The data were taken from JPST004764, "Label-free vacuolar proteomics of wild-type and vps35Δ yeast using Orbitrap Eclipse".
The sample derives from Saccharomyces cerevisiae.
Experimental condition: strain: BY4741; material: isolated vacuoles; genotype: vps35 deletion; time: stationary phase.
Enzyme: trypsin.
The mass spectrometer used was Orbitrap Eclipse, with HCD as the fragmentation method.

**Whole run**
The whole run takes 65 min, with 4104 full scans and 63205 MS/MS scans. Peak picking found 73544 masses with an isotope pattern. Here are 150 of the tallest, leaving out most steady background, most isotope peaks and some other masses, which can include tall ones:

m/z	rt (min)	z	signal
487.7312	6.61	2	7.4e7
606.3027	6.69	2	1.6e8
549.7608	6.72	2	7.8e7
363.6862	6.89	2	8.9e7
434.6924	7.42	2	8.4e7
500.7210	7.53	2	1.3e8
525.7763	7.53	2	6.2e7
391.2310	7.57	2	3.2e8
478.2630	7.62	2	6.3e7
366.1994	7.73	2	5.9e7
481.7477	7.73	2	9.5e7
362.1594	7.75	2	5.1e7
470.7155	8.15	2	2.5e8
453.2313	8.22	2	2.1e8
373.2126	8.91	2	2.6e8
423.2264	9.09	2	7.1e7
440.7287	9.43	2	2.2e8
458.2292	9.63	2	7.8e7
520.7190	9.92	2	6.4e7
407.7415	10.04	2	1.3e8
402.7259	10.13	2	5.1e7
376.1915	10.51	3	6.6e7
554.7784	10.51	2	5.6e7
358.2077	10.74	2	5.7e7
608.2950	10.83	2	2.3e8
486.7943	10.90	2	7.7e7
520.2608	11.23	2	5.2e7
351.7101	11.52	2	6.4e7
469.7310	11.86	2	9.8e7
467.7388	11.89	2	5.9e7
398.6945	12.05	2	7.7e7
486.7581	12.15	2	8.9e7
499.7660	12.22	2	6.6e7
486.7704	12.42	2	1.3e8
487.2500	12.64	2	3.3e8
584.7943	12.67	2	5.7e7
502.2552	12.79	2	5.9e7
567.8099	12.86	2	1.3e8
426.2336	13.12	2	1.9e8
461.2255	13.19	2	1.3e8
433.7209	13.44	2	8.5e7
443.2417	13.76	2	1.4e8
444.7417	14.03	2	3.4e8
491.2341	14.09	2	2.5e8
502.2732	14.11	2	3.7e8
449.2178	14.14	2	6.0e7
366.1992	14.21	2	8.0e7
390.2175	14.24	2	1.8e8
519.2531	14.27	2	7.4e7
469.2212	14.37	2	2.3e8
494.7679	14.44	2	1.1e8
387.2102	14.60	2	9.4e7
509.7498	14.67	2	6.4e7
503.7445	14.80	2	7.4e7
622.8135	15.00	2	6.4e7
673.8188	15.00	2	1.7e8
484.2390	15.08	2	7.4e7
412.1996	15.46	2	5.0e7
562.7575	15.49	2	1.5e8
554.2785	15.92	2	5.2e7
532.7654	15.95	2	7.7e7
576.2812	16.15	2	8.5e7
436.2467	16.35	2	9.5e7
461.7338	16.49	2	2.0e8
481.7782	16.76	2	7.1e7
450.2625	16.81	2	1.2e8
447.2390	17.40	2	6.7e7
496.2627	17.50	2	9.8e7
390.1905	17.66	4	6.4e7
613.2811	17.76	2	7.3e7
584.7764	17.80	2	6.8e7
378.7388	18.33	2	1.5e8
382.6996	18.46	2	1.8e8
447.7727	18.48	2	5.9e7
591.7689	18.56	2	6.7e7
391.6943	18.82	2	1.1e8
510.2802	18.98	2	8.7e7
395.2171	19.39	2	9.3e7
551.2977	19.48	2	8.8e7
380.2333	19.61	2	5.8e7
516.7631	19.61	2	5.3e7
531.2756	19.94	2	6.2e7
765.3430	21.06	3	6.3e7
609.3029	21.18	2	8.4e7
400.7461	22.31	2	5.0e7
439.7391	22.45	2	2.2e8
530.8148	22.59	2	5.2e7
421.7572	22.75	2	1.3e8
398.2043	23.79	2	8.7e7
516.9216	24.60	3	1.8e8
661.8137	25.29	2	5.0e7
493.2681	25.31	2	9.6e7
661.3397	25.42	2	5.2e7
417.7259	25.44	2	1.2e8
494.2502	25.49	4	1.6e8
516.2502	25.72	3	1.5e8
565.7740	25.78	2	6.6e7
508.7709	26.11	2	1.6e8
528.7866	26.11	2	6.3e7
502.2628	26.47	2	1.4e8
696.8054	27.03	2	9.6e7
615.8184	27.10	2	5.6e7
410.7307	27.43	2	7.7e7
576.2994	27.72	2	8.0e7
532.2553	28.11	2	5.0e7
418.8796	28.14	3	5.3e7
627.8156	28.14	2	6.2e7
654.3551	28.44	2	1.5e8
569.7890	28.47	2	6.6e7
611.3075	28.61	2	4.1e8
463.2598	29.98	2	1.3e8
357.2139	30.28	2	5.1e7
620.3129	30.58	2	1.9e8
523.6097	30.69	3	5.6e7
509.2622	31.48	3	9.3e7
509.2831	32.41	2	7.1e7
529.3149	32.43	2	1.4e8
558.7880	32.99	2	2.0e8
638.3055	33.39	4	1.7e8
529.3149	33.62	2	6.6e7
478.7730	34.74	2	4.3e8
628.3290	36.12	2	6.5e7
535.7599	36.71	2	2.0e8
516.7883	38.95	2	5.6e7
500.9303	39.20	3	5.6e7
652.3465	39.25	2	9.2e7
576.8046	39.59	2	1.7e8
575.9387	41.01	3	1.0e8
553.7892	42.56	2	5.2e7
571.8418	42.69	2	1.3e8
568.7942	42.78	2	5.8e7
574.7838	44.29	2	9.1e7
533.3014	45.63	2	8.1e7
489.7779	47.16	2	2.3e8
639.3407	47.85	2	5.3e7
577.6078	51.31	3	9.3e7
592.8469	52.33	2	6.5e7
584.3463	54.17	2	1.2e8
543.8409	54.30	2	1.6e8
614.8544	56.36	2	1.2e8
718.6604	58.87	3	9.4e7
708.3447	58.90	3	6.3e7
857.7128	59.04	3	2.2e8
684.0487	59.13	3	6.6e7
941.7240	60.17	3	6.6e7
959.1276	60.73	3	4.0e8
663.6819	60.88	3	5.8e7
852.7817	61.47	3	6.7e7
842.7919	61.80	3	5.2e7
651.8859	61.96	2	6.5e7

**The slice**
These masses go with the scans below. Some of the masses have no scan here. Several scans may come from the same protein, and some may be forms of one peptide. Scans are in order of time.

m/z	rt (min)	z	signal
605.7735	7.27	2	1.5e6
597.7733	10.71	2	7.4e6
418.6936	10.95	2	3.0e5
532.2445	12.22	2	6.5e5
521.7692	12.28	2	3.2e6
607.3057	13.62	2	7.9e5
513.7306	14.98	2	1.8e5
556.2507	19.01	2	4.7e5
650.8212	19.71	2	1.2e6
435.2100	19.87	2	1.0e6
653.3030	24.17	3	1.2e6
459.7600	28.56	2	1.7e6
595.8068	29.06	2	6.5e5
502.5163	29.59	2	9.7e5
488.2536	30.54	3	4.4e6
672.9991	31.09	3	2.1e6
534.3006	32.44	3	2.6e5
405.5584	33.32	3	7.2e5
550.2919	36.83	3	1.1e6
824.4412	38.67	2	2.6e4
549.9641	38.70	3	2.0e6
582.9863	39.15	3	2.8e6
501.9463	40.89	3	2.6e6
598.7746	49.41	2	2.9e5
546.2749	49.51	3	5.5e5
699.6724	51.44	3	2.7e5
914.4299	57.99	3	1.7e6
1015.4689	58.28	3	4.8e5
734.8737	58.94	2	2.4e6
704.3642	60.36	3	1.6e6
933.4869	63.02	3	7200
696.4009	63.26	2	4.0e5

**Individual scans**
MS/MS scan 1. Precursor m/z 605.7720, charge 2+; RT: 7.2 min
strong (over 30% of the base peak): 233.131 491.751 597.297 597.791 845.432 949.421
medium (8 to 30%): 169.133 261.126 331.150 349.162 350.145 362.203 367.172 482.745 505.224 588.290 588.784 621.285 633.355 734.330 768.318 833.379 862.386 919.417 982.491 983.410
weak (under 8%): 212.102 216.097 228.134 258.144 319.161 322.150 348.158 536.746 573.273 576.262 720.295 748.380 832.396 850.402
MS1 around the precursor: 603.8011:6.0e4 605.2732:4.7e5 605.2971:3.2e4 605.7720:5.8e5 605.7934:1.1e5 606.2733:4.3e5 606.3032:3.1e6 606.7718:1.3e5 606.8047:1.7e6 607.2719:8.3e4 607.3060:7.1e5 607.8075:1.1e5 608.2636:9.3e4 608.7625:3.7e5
Interpreted peaks:
228.134 → b2
621.285 → y5
768.318 → y6
919.417 → y8-CH4SO
983.410 → y8
Assignment: LNSQM(ox)STEER (75%); M(ox)ISQGTAGEGDK with an M+1 precursor (15%)
From: Dephospho-CoA kinase CAB5 (CAB5, Q03941), if the peptide is right

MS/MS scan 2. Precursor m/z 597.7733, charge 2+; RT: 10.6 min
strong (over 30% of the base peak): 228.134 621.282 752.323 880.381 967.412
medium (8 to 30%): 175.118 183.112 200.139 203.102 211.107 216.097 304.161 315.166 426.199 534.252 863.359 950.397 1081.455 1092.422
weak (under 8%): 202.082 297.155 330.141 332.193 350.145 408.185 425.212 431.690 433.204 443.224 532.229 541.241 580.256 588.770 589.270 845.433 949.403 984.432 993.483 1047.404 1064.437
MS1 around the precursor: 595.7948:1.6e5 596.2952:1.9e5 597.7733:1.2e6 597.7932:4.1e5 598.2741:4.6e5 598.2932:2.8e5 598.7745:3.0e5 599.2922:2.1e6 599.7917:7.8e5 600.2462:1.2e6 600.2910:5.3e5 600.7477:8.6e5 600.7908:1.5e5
Interpreted peaks:
175.118 → y1
200.139 → a2
202.082 → internal-NS
211.107 → b2-NH3
216.097 → internal-SQ
228.134 → b2
297.155 → b3-H2O
304.161 → y2
315.166 → b3
330.141 → internal-NSQ
425.212 → b4-H2O
426.199 → b4-NH3
431.690 → y7-H2O 2+
433.204 → y3
443.224 → b4
532.229 → y9-H2O 2+
534.252 → y4
588.770 → precursor-H2O 2+
589.270 → precursor-H2O 2+ iso1
621.282 → y5
752.323 → y6
863.359 → y7-NH3
880.381 → y7
949.403 → y8-H2O
967.412 → y8
1064.437 → y9-NH3
1081.455 → y9
Assignment: LNSQMSTEER (99%)
From: Dephospho-CoA kinase CAB5 (CAB5, Q03941)

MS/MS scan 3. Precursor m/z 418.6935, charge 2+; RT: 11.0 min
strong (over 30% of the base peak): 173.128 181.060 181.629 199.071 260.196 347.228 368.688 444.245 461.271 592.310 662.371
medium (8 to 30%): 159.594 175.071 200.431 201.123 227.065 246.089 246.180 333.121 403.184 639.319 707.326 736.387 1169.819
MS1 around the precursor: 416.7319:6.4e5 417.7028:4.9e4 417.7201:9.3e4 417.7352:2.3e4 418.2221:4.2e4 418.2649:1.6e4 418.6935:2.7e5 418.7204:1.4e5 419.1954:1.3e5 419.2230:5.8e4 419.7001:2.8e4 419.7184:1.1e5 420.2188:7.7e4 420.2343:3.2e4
Interpreted peaks:
173.128 → internal-SL-CO
201.123 → internal-SL
227.065 → b2-H2O
246.089 → internal-MN
260.196 → y2
333.121 → internal-MNS
347.228 → y3
444.245 → y4-NH3
461.271 → y4
592.310 → y5
Assignment: EDMNSLK (99%)
From: Protein ERP5 (ERP5, P38819)

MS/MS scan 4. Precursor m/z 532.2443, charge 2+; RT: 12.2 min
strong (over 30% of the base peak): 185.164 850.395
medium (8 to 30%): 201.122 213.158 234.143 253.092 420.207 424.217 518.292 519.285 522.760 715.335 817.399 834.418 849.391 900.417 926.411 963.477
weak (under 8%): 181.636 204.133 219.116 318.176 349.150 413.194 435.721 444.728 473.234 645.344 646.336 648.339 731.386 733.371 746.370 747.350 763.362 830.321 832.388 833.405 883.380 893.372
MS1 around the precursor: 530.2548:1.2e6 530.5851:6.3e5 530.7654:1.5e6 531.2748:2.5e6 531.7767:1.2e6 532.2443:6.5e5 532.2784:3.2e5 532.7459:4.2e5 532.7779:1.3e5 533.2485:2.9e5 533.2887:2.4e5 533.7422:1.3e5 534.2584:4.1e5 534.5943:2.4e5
Interpreted peaks:
349.150 → b3
424.217 → y3
715.335 → y5
883.380 → y7-NH3
900.417 → y7
Assignment: YGQYQYNK (90%)
From: Dehydrodolichyl diphosphate synthase complex subunit NUS1 (NUS1, Q12063)

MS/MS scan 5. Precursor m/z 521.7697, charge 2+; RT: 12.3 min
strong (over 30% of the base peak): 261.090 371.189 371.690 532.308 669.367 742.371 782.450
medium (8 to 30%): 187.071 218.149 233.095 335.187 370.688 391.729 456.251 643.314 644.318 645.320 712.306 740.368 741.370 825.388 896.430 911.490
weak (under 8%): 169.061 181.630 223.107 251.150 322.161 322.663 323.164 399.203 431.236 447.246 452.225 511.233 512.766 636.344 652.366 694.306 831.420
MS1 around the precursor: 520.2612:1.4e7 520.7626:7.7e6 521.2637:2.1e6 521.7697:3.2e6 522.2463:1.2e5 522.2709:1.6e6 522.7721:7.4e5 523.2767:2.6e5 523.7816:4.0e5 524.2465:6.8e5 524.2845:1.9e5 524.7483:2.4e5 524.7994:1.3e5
Interpreted peaks:
218.149 → y2
233.095 → a2
251.150 → internal-IH
261.090 → b2
335.187 → y6 2+
391.729 → y7 2+
447.246 → y8-H2O 2+
452.225 → internal-IHSN
456.251 → y8 2+
511.233 → b4
512.766 → precursor-H2O 2+
532.308 → y5
669.367 → y6
712.306 → b6
782.450 → y7
825.388 → b7
896.430 → b8
911.490 → y8
Assignment: MEIHSNLAK (99%)
From: Dehydrodolichyl diphosphate synthase complex subunit NUS1 (NUS1, Q12063)

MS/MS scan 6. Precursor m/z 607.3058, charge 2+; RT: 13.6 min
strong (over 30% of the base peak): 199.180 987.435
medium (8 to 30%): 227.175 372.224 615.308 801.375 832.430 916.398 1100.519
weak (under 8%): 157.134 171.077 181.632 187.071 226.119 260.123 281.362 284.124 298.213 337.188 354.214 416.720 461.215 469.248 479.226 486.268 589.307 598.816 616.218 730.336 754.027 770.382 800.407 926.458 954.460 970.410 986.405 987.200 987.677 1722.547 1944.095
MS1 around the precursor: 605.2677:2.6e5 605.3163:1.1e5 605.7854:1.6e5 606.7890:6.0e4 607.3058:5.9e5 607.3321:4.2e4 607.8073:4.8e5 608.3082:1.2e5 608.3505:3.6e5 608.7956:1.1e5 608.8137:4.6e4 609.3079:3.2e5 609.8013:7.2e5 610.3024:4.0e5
Interpreted peaks:
187.071 → internal-AD
199.180 → a2
226.119 → internal-PQ
227.175 → b2
298.213 → b3
354.214 → y3-H2O
372.224 → y3
486.268 → y4
615.308 → y5
730.336 → y6
801.375 → y7
916.398 → y8
970.410 → y9-NH3
987.435 → y9
1100.519 → y10
Assignment: IIADADENPQK (99%)
From: Dehydrodolichyl diphosphate synthase complex subunit NUS1 (NUS1, Q12063)

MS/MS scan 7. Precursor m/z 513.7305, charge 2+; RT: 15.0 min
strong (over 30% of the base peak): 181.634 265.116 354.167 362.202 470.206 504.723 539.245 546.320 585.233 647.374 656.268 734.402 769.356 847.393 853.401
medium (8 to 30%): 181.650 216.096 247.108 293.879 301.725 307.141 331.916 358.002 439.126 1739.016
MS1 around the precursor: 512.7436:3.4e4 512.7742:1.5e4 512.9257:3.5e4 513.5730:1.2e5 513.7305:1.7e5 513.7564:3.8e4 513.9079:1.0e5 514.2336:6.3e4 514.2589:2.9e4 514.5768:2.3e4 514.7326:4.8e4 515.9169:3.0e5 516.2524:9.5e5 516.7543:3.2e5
Interpreted peaks:
307.141 → y2
354.167 → b3-NH3
439.126 → internal-DYC(cam)
470.206 → y3
504.723 → precursor-H2O 2+
539.245 → b5-H2O
585.233 → y4
656.268 → y5
769.356 → y6
Assignment: QELADYC(cam)K (99%)
From: Uncharacterized oxidoreductase YJR096W (YJR096W, P47137)
Probable co-eluting peptide: EYSTAITGGK (2+, m/z 513.76): y4 362.202, y6 546.320, y7 647.374, y8 734.402

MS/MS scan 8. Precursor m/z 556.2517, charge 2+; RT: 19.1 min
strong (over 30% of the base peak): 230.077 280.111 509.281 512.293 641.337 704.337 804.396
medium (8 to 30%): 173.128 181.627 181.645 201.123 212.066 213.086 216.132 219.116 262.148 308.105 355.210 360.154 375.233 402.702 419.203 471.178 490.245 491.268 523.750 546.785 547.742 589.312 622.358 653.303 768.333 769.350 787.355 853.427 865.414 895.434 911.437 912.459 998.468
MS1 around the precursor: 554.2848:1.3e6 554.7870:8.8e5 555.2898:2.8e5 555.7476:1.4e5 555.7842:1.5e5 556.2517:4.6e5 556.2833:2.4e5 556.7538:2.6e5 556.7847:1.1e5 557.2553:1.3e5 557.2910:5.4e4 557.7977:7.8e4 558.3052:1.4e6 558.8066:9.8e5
Interpreted peaks:
173.128 → internal-LS-CO
201.123 → internal-LS
262.148 → y2
280.111 → a2
308.105 → b2
375.233 → y3
402.702 → y6 2+
512.293 → y4
547.742 → precursor-NH3 2+
641.337 → y5
804.396 → y6
Assignment: C(cam)FYEHLSR (99%)
From: Protein ERP5 (ERP5, P38819)

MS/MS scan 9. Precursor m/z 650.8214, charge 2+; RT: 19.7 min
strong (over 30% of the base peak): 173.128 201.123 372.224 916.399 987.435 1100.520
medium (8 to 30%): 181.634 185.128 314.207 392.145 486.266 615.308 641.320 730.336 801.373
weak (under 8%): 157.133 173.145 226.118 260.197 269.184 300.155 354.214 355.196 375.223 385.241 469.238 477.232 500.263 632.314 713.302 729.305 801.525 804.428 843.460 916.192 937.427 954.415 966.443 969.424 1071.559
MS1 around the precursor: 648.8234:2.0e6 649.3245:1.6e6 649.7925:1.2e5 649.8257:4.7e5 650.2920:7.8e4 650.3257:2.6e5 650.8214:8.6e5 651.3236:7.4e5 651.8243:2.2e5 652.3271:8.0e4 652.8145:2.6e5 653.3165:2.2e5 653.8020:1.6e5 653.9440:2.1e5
Against scan 6, the neutral mass is about 87.03 Da heavier. Shared peaks include that scan's y3, y4, y5, y6, y7, y8, y9 and y10. Moved by the same mass: scan 6's b2 to 314.207 (b3 here), b3 to 385.241 (b4 here).
Interpreted peaks:
157.133 → internal-IA-CO
173.128 → a2
185.128 → internal-IA
201.123 → b2
226.118 → internal-PQ
300.155 → internal-IAD
314.207 → b3
354.214 → y3-H2O
355.196 → y3-NH3
372.224 → y3
385.241 → b4
469.238 → y4-NH3
486.266 → y4
615.308 → y5
713.302 → y6-NH3
730.336 → y6
801.373 → y7
916.399 → y8
969.424 → y9-H2O
987.435 → y9
1100.520 → y10
Assignment: SIIADADENPQK (99%)
From: Dehydrodolichyl diphosphate synthase complex subunit NUS1 (NUS1, Q12063)

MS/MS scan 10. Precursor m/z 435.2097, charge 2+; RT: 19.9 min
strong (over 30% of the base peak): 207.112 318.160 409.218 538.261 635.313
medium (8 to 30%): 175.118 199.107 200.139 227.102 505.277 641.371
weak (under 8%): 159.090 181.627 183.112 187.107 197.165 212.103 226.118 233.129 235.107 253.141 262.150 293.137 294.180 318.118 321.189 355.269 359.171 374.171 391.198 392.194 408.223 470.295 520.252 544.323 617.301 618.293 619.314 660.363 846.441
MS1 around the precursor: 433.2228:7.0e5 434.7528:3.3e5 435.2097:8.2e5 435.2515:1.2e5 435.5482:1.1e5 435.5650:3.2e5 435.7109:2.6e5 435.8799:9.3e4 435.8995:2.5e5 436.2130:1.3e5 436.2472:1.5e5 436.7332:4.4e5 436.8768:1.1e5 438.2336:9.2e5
Interpreted peaks:
175.118 → y1
199.107 → internal-PE-CO
207.112 → a2
227.102 → internal-PE
235.107 → b2
262.150 → y2
318.160 → y5 2+
374.171 → internal-PEF
392.194 → y3-NH3
409.218 → y3
520.252 → y4-H2O
538.261 → y4
617.301 → y5-H2O
618.293 → y5-NH3
635.313 → y5
Assignment: AYPEFSR (99%)
From: Elongation factor 1-beta (EFB1, P32471)

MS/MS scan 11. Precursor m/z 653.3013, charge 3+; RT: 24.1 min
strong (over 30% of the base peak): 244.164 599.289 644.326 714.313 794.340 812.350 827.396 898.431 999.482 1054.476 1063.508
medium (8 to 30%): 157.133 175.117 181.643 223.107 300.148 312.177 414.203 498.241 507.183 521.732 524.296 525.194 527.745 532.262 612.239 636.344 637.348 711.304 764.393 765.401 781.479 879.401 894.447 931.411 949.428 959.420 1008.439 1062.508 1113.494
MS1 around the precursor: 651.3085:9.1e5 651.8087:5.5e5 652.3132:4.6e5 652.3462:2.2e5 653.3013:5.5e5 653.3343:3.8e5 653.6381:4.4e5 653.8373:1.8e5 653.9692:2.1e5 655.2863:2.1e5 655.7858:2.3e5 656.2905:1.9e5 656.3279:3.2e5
Interpreted peaks:
175.117 → y1
300.148 → y5 2+
312.177 → y2
414.203 → y7 2+
498.241 → y4
521.732 → b10-H2O 2+
599.289 → y5
612.239 → b6
711.304 → b7
714.313 → y6
794.340 → b8-H2O
812.350 → b8
827.396 → y7
898.431 → y8
959.420 → b9
999.482 → y9
1113.494 → b11-H2O
Assignment: NSHTGDVTFTALDTGEHR (99%)
From: Protein ERP5 (ERP5, P38819)

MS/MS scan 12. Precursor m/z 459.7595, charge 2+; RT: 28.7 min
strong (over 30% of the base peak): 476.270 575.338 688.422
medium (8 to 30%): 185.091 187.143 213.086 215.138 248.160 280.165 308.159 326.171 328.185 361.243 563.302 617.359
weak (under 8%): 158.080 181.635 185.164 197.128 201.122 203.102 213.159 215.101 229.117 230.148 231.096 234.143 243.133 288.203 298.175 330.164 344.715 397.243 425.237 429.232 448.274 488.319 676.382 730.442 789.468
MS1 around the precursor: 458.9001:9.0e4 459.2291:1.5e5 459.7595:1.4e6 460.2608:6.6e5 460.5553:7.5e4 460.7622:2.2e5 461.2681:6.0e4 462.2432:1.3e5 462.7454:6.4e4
Interpreted peaks:
185.164 → internal-IV-CO
187.143 → internal-TI-CO
197.128 → internal-TI-H2O
201.122 → internal-DL-CO
203.102 → a2
213.086 → b2-H2O
213.159 → internal-IV
215.101 → internal-VD
215.138 → internal-TI
229.117 → internal-DL
230.148 → y2-H2O
231.096 → b2
248.160 → y2
326.171 → b3-H2O
328.185 → internal-IVD
330.164 → internal-DLT
344.715 → y6 2+
361.243 → y3
425.237 → b4-H2O
429.232 → internal-TIVD
476.270 → y4
575.338 → y5
688.422 → y6
789.468 → y7
Assignment: ETIVDLTK (99%)
From: Dehydrodolichyl diphosphate synthase complex subunit NUS1 (NUS1, Q12063)

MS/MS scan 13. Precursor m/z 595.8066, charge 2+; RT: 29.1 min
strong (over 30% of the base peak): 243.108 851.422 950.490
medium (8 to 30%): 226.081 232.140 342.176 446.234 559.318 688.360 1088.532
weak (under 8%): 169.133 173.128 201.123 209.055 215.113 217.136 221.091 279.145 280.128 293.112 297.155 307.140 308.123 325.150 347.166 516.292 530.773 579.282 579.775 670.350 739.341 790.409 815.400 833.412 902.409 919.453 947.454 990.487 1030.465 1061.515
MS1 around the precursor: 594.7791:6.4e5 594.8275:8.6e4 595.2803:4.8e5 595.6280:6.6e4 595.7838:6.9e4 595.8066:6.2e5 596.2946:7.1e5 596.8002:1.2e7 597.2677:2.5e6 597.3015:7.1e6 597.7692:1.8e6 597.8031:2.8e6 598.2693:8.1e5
Interpreted peaks:
173.128 → a2
201.123 → b2
790.409 → y6
919.453 → y7
990.487 → y8
Assignment: SLAEC(cam)QELLK (90%)
From: Protein phosphatase PP2A regulatory subunit A (TPD3, P31383)

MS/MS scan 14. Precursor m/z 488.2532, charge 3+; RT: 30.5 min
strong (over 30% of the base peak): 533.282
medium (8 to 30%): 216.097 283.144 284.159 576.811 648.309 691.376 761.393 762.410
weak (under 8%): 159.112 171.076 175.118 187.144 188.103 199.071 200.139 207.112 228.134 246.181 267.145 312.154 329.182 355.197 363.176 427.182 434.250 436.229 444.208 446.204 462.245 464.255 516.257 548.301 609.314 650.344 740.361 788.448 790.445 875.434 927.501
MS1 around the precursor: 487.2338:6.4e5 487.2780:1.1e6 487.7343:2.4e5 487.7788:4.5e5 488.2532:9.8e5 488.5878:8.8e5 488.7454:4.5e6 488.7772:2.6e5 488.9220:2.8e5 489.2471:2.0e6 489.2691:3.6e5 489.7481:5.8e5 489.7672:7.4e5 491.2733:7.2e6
Interpreted peaks:
159.112 → y3 2+
246.181 → y2
283.144 → a2
464.255 → y8 2+
548.301 → y10 2+
576.811 → y11 2+
650.344 → y12 2+
691.376 → y6
790.445 → y7
927.501 → y8
Assignment: YFGPAHVPNYAVK (99%)
From: Dehydrodolichyl diphosphate synthase complex subunit NUS1 (NUS1, Q12063)
Probable co-eluting peptide: TNLDPFNR (2+, m/z 488.74): y1 175.118, b2 216.097, b3 329.182, y3 436.229, b4 444.208, y4 533.282, y5 648.309, y6 761.393, y7 875.434

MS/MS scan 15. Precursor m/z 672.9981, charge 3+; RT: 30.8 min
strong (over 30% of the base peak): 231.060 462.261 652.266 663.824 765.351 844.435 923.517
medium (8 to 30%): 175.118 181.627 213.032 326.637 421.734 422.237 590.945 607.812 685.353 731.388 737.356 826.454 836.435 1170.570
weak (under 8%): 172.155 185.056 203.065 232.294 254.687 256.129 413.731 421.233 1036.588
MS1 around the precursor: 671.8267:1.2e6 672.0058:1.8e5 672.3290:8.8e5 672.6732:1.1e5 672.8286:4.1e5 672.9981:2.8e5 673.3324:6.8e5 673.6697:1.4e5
Interpreted peaks:
203.065 → a2
231.060 → b2
413.731 → y8 2+
462.261 → y9 2+
652.266 → internal-PESSNH
731.388 → y14 2+
826.454 → y8
844.435 → y16 2+
923.517 → y9
1036.588 → y10
Assignment: DDVPESSNHIPPPESGVLK (90%)
From: Dehydrodolichyl diphosphate synthase complex subunit NUS1 (NUS1, Q12063)

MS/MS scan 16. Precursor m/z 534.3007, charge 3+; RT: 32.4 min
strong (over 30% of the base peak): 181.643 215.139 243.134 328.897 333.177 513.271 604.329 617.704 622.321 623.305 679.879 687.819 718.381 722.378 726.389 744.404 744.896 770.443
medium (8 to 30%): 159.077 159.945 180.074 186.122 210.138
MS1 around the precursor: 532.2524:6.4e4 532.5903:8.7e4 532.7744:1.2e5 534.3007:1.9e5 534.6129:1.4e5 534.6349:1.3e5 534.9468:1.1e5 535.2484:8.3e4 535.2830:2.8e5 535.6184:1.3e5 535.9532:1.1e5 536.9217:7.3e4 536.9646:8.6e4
Interpreted peaks:
215.139 → a2
243.134 → b2
333.177 → y3
604.329 → y6
679.879 → y12 2+
718.381 → y7
744.404 → y13 2+
770.443 → b6
Assignment: IETLK(cam)QLNASLADK (35%)
From: Elongation factor 1-beta (EFB1, P32471), if the peptide is right

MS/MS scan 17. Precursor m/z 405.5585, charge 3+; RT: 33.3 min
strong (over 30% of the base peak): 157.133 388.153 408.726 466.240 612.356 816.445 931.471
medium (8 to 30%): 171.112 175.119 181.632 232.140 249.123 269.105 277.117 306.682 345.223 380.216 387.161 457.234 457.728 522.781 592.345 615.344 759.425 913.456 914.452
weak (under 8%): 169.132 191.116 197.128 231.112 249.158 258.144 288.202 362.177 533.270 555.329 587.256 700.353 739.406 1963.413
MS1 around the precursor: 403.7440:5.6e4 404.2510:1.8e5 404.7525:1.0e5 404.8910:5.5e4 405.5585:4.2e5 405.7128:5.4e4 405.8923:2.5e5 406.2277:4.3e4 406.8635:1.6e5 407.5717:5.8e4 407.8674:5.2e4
Interpreted peaks:
171.112 → b2
175.119 → y1
408.726 → y6 2+
457.234 → y7-H2O 2+
457.728 → y7-NH3 2+
466.240 → y7 2+
522.781 → y8 2+
816.445 → y6
913.456 → y7-H2O
914.452 → y7-NH3
931.471 → y7
Assignment: LGIDEAWRVR (55%)

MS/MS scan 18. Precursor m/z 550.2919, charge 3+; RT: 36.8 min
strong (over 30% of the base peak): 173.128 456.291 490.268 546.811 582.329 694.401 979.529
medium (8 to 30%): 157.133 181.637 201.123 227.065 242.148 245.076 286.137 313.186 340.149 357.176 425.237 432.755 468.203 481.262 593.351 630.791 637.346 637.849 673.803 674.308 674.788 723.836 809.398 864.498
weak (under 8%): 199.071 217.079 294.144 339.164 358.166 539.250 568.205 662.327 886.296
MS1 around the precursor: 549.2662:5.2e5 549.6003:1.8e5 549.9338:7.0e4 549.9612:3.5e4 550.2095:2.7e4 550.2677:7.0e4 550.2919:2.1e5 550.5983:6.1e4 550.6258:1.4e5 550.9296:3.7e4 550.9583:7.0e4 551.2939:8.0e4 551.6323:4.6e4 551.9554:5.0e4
Interpreted peaks:
217.079 → a2
227.065 → b2-H2O
242.148 → internal-LQ
245.076 → b2
286.137 → internal-LN(deam)G
313.186 → internal-LQA
340.149 → b3-H2O
357.176 → internal-DLQ
432.755 → y8 2+
456.291 → y4
481.262 → y9-H2O 2+
490.268 → y9 2+
539.250 → b5-H2O
546.811 → y10 2+
582.329 → y11 2+
593.351 → y5
637.346 → y12-H2O 2+
637.849 → y12-NH3 2+
694.401 → y6
864.498 → y8
979.529 → y9
Assignment: EDLQALN(deam)GITHPAIR (99%)
From: Dephospho-CoA kinase CAB5 (CAB5, Q03941)

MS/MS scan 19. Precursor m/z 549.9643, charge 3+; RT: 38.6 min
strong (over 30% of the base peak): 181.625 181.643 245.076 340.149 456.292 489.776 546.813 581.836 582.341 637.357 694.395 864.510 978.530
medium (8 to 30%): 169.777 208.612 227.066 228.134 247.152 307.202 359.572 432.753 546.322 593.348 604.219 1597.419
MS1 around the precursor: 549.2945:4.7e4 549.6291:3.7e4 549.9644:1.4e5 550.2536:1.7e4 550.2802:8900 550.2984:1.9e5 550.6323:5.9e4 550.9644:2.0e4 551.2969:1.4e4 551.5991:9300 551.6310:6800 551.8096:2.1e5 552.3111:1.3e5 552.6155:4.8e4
Compared with scan 18, the neutral mass is about 0.98 Da lighter. Recurring here: that scan's b2, y4, y5, y6, y8 and y8 2+. Moved by the same mass, divided by the ion's charge: that scan's y9 2+ to 489.776, y10 2+ to 546.322, y11 2+ to 581.836.
Interpreted peaks:
227.066 → b2-H2O
228.134 → internal-LN
245.076 → b2
340.149 → b3-H2O
432.753 → y8 2+
456.292 → y4
489.776 → y9 2+
546.322 → y10 2+
581.836 → y11 2+
582.341 → y11 2+ iso1
593.348 → y5
637.357 → y12-NH3 2+
694.395 → y6
864.510 → y8
Assignment: EDLQALNGITHPAIR (99%)
From: Dephospho-CoA kinase CAB5 (CAB5, Q03941)

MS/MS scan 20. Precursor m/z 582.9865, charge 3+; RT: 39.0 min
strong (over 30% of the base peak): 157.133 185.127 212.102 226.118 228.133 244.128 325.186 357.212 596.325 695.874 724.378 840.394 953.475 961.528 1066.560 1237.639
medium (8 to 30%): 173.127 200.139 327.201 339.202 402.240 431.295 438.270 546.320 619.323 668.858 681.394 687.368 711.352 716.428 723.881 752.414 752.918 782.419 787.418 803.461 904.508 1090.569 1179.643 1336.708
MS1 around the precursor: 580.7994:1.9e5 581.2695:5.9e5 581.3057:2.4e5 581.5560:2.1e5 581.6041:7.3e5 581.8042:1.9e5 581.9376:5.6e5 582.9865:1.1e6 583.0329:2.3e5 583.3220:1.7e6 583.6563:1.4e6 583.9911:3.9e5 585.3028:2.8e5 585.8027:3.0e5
Interpreted peaks:
200.139 → internal-NL-CO
212.102 → internal-PN
226.118 → b2-H2O
228.133 → internal-NL
244.128 → b2
325.186 → internal-IPN
339.202 → b3-H2O
357.212 → b3
402.240 → y3
438.270 → internal-IPNL
596.325 → y5
681.394 → b6
695.874 → y12 2+
711.352 → y6
752.414 → y13 2+
752.918 → y13 2+ iso1
840.394 → y7
953.475 → y8
1066.560 → y9
1179.643 → y10
Assignment: DKIPNLLLEDGHLNR (99%)
From: Dephospho-CoA kinase CAB5 (CAB5, Q03941)

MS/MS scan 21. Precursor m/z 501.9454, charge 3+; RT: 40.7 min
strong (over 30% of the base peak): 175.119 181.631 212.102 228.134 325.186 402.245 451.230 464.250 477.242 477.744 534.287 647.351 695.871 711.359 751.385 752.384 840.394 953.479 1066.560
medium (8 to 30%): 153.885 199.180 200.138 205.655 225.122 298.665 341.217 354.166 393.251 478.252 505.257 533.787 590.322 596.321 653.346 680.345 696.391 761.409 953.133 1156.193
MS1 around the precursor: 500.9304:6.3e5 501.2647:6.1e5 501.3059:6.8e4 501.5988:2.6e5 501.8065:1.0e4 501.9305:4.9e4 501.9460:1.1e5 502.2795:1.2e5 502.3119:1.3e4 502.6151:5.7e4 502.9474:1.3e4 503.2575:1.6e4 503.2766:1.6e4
Against scan 20, the neutral mass is about 243.12 Da lighter. Recurring here: scan 20's y3, y5, y6, y7, y8, y9 and y12 2+.
Interpreted peaks:
175.119 → y1
200.138 → internal-NL-CO
212.102 → internal-PN
228.134 → internal-NL
298.665 → y5 2+
325.186 → b3
341.217 → internal-NLL
402.245 → y3
464.250 → y12 3+
477.242 → y8 2+
477.744 → y8 2+ iso1
533.787 → y9 2+
590.322 → y10 2+
596.321 → y5
647.351 → y11 2+
695.871 → y12 2+
711.359 → y6
840.394 → y7
953.479 → y8
1066.560 → y9
Assignment: IPNLLLEDGHLNR (99%)
From: Dephospho-CoA kinase CAB5 (CAB5, Q03941)

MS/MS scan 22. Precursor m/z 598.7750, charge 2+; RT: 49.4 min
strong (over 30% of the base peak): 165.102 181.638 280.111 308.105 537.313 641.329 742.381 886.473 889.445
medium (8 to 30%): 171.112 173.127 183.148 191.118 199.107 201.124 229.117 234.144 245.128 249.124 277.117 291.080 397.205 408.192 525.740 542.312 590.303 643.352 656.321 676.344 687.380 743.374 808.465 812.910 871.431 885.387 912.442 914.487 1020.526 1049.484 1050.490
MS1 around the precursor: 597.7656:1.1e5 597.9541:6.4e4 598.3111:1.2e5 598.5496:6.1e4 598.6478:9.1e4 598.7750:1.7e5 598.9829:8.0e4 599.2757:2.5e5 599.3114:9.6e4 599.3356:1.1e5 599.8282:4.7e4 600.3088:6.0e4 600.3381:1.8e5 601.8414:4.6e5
Interpreted peaks:
171.112 → internal-TP-CO
199.107 → internal-TP
234.144 → y2
245.128 → internal-PF
249.124 → internal-FT
280.111 → a2
308.105 → b2
397.205 → y3
408.192 → internal-PFY
641.329 → y5
742.381 → y6
871.431 → y7-H2O
889.445 → y7
1049.484 → y8
1050.490 → y8 iso1
Assignment: FC(cam)FTPFYSK (99%)
From: Protein ERP5 (ERP5, P38819)

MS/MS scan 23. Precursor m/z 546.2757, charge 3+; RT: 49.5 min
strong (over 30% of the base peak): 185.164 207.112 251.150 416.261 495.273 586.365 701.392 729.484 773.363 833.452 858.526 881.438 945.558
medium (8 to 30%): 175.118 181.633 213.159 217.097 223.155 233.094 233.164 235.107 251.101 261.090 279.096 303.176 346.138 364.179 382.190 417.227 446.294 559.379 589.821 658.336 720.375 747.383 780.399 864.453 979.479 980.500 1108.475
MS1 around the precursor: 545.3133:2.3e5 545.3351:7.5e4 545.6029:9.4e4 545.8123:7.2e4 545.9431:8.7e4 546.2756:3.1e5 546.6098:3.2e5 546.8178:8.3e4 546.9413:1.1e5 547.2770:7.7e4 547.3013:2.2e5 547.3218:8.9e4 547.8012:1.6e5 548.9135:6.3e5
Interpreted peaks:
175.118 → y1
223.155 → a2
251.101 → internal-YD-CO
251.150 → b2
279.096 → internal-YD
303.176 → y2
364.179 → b3-H2O
382.190 → b3
416.261 → y3
495.273 → b4
586.365 → y5
658.336 → b5
701.392 → y6
773.363 → b6
864.453 → y7
979.479 → y8
1108.475 → b9
Assignment: HLMLYDYDGILQR (99%)
From: Dehydrodolichyl diphosphate synthase complex subunit NUS1 (NUS1, Q12063)
Probable co-eluting peptide: FSEGLLSVIK (2+, m/z 546.82): b2 235.107, y4 446.294, y5 559.379, y7 729.484, y8 858.526, y9 945.558

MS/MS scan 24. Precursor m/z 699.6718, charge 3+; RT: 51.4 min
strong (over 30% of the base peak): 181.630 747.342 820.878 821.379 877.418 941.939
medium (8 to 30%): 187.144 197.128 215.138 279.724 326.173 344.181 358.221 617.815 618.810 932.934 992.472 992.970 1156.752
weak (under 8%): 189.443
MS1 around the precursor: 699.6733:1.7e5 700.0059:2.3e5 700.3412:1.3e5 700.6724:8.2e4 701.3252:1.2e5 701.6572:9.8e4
Interpreted peaks:
187.144 → a2
197.128 → b2-H2O
215.138 → b2
326.173 → b3-H2O
344.181 → b3
747.342 → y12 2+
820.878 → y13 2+
821.379 → y13 2+ iso1
877.418 → y14 2+
932.934 → y15-H2O 2+
941.939 → y15 2+
992.472 → y16 2+
992.970 → y16 2+ iso1
Assignment: LTEIFGSDWC(cam)RDEIISR (90%)
From: Protein phosphatase PP2A regulatory subunit A (TPD3, P31383)

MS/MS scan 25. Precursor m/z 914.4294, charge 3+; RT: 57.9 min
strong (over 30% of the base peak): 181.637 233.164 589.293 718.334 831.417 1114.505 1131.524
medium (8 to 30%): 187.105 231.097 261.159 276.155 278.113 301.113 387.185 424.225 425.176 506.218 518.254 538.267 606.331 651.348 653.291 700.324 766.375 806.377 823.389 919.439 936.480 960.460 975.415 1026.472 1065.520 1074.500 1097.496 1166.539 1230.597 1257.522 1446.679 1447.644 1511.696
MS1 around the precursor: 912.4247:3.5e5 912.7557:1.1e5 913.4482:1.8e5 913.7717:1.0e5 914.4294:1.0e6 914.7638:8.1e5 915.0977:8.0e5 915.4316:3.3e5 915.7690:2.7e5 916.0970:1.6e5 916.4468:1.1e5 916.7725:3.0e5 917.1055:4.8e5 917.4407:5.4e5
Interpreted peaks:
231.097 → internal-ET
233.164 → a2
261.159 → b2
276.155 → y2
278.113 → internal-YN
301.113 → internal-GNE
387.185 → y3-NH3
424.225 → b3
518.254 → y4
538.267 → b4
589.293 → y5
651.348 → b5
700.324 → y6-H2O
718.334 → y6
766.375 → b6
806.377 → b7-NH3
823.389 → b7
831.417 → y7
936.480 → b8
960.460 → y8
1065.520 → b9
1074.500 → y9
1114.505 → y10-NH3
1131.524 → y10
1230.597 → y11
1446.679 → y13
1511.696 → b13
Assignment: IFYNLDGIETETDVGNEIEANQEK (99%)
From: Dehydrodolichyl diphosphate synthase complex subunit NUS1 (NUS1, Q12063)

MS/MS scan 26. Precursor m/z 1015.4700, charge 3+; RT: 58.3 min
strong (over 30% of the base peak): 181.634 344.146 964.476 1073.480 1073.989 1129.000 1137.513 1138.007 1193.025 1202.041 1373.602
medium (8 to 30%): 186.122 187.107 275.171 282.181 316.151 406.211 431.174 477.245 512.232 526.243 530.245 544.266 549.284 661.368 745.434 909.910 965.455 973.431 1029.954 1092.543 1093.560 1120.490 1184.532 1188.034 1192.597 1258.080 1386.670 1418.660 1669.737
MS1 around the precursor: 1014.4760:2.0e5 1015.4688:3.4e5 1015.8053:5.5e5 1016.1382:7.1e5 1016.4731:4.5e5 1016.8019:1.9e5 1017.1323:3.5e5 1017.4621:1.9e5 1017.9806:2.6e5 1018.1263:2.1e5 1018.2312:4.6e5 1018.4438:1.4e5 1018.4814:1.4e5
Interpreted peaks:
187.107 → b2
275.171 → y2
282.181 → b3-H2O
316.151 → internal-SLD
344.146 → internal-LDD
406.211 → y3
431.174 → internal-SLDD
477.245 → y4
512.232 → b5-H2O
530.245 → b5
661.368 → y6
964.476 → y9
973.431 → y17 2+
1029.954 → y18 2+
1073.480 → y19 2+
1073.989 → y19 2+ iso1
1092.543 → y10
1129.000 → y20-NH3 2+
1137.513 → y20 2+
1138.007 → y20 2+ iso1
1193.025 → y21-NH3 2+
1258.080 → y22 2+
1669.737 → y15-H2O
Assignment: VSLDDLQQSIEEDEDHVQSTDIAAMQK (90%)
From: Elongation factor 1-beta (EFB1, P32471)

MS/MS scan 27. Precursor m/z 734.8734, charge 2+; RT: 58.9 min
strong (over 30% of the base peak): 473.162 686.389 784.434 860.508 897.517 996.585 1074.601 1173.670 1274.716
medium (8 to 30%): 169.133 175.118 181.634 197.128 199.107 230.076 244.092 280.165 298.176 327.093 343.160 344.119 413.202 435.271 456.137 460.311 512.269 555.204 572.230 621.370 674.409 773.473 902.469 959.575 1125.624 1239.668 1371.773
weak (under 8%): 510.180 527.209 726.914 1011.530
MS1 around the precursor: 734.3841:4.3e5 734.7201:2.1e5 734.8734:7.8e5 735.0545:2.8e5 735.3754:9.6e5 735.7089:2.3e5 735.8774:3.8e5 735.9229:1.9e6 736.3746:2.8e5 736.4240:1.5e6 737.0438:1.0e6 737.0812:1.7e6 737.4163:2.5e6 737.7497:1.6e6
Interpreted peaks:
175.118 → y1
230.076 → b2
244.092 → internal-NE
327.093 → b3-NH3
343.160 → internal-NEV
344.119 → b3
435.271 → y3
456.137 → b4-NH3
473.162 → b4
555.204 → b5-NH3
572.230 → b5
621.370 → y5
784.434 → y6
897.517 → y7
996.585 → y8
1125.624 → y9
1239.668 → y10
Assignment: DNNEVIYSVFIR (99%)
From: Dehydrodolichyl diphosphate synthase complex subunit NUS1 (NUS1, Q12063)

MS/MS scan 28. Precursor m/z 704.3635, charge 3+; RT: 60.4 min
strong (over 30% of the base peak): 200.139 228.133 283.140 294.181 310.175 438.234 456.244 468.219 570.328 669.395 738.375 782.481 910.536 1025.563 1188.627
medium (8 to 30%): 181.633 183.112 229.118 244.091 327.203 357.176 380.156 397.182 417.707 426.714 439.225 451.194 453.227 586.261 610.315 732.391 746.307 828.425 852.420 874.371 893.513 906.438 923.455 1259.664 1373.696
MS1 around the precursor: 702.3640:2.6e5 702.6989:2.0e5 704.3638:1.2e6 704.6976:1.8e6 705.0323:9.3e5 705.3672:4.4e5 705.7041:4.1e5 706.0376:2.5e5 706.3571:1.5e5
Interpreted peaks:
200.139 → a2
228.133 → b2
229.118 → internal-VE
244.091 → internal-DQ
283.140 → internal-PGQ
294.181 → y2
310.175 → b3-NH3
327.203 → b3
357.176 → internal-DQI
397.182 → internal-PGQN
438.234 → b4-H2O
456.244 → b4
468.219 → internal-PGQNA
570.328 → y4
610.315 → b6
669.395 → y5
738.375 → b7
782.481 → y6
828.425 → y14 2+
852.420 → b8
893.513 → y7-NH3
906.438 → b9-NH3
910.536 → y7
923.455 → b9
1025.563 → y8
1188.627 → y9
1259.664 → y10
1373.696 → y11
Assignment: QVVEPGQNAYDQIVLYFK (99%)
From: Dephospho-CoA kinase CAB5 (CAB5, Q03941)

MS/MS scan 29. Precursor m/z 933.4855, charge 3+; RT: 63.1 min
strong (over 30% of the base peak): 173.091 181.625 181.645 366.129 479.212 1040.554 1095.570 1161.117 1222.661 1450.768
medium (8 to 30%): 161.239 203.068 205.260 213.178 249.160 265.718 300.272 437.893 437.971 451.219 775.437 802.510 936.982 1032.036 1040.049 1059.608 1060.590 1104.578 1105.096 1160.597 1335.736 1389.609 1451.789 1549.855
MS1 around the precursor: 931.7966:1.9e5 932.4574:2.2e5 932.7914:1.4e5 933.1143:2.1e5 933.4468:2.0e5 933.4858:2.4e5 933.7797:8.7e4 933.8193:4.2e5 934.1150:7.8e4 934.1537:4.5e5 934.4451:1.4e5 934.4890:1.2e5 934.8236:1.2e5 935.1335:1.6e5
Interpreted peaks:
203.068 → b2
366.129 → b3
451.219 → a4
479.212 → b4
775.437 → y13 2+
802.510 → y7
1040.049 → y18 2+
1040.554 → y18 2+ iso1
1059.608 → y9
1095.570 → y19-NH3 2+
1222.661 → y10
1335.736 → y11
1450.768 → y12
1549.855 → y13
Assignment: SDYILQNNSTLVDLYEQIESVVKK (90%)
From: Dephospho-CoA kinase CAB5 (CAB5, Q03941)

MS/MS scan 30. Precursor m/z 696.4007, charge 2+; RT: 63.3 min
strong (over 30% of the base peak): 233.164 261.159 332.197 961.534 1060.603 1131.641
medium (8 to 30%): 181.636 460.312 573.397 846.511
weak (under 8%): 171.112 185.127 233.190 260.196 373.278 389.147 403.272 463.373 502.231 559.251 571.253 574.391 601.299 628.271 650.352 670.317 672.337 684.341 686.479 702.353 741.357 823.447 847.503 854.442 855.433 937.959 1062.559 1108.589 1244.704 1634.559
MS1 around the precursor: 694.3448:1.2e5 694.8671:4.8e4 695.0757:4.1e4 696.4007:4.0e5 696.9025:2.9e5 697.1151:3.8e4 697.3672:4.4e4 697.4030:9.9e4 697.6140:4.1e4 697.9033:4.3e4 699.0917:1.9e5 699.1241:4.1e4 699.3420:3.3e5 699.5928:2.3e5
Interpreted peaks:
171.112 → internal-AV
185.127 → internal-LA
233.164 → a2
260.196 → y2
261.159 → b2
332.197 → b3
373.278 → y3
389.147 → internal-DC(cam)L
460.312 → y4
502.231 → internal-DC(cam)LI
573.397 → y5
686.479 → y6
846.511 → y7
961.534 → y8
1060.603 → y9
1131.641 → y10
Assignment: FLAVDC(cam)LISILK (99%)
From: Protein phosphatase PP2A regulatory subunit A (TPD3, P31383)

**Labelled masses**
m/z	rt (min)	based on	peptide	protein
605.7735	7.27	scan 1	LNSQM(ox)STEER (uncertain)	CAB5, if the peptide is right
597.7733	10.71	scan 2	LNSQMSTEER	CAB5
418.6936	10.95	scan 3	EDMNSLK	ERP5
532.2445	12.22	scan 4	YGQYQYNK	NUS1
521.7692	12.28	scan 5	MEIHSNLAK	NUS1
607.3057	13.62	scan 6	IIADADENPQK	NUS1
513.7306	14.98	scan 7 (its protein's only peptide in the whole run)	QELADYC(cam)K	YJR096W (rests on one peptide)
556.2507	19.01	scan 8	C(cam)FYEHLSR	ERP5
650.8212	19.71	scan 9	SIIADADENPQK	NUS1
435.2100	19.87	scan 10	AYPEFSR	EFB1
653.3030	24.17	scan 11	NSHTGDVTFTALDTGEHR	ERP5
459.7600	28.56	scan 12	ETIVDLTK	NUS1
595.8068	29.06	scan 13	SLAEC(cam)QELLK	TPD3
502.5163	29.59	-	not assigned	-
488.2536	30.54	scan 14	YFGPAHVPNYAVK	NUS1
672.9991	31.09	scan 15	DDVPESSNHIPPPESGVLK	NUS1
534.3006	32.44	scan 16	IETLK(cam)QLNASLADK (only a guess)	EFB1, if the peptide is right
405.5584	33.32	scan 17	LGIDEAWRVR (uncertain)	-
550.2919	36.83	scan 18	EDLQALN(deam)GITHPAIR	CAB5
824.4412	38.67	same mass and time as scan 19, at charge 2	EDLQALNGITHPAIR	CAB5
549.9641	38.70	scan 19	EDLQALNGITHPAIR	CAB5
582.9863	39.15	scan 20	DKIPNLLLEDGHLNR	CAB5
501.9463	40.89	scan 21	IPNLLLEDGHLNR	CAB5
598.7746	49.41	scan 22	FC(cam)FTPFYSK	ERP5
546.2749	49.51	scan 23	HLMLYDYDGILQR	NUS1
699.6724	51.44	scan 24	LTEIFGSDWC(cam)RDEIISR	TPD3
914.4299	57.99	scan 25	IFYNLDGIETETDVGNEIEANQEK	NUS1
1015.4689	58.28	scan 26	VSLDDLQQSIEEDEDHVQSTDIAAMQK	EFB1
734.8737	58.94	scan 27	DNNEVIYSVFIR	NUS1
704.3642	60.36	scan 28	QVVEPGQNAYDQIVLYFK	CAB5
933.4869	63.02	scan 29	SDYILQNNSTLVDLYEQIESVVKK	CAB5
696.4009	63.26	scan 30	FLAVDC(cam)LISILK	TPD3

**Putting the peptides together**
- Scans 2, 18, 19, 20, 21, 28 and 29: 6 peptides of Dephospho-CoA kinase CAB5 (CAB5, Q03941). These scans cover residues 38-70, 82-96, 163-172 and 176-199 of its 241 residues. Scan 1 may belong here too.
- Scans 3, 8, 11 and 22: 4 peptides of Protein ERP5 (ERP5, P38819). These scans cover residues 33-40, 85-111 and 136-142 of its 212 residues.
- Scans 4, 5, 6, 9, 12, 14, 15, 23, 25 and 27: 10 peptides of Dehydrodolichyl diphosphate synthase complex subunit NUS1 (NUS1, Q12063). These scans cover residues 26-44, 60-71, 116-123, 193-205, 212-233, 240-263, 280-287 and 350-361 of its 375 residues.
- Scans 10 and 26: 2 peptides of Elongation factor 1-beta (EFB1, P32471). These scans cover residues 44-50 and 179-205 of its 206 residues. Scan 16 may belong here too.
- Scans 13, 24 and 30: 3 peptides of Protein phosphatase PP2A regulatory subunit A (TPD3, P31383). These scans cover residues 256-267, 504-520 and 625-634 of its 635 residues.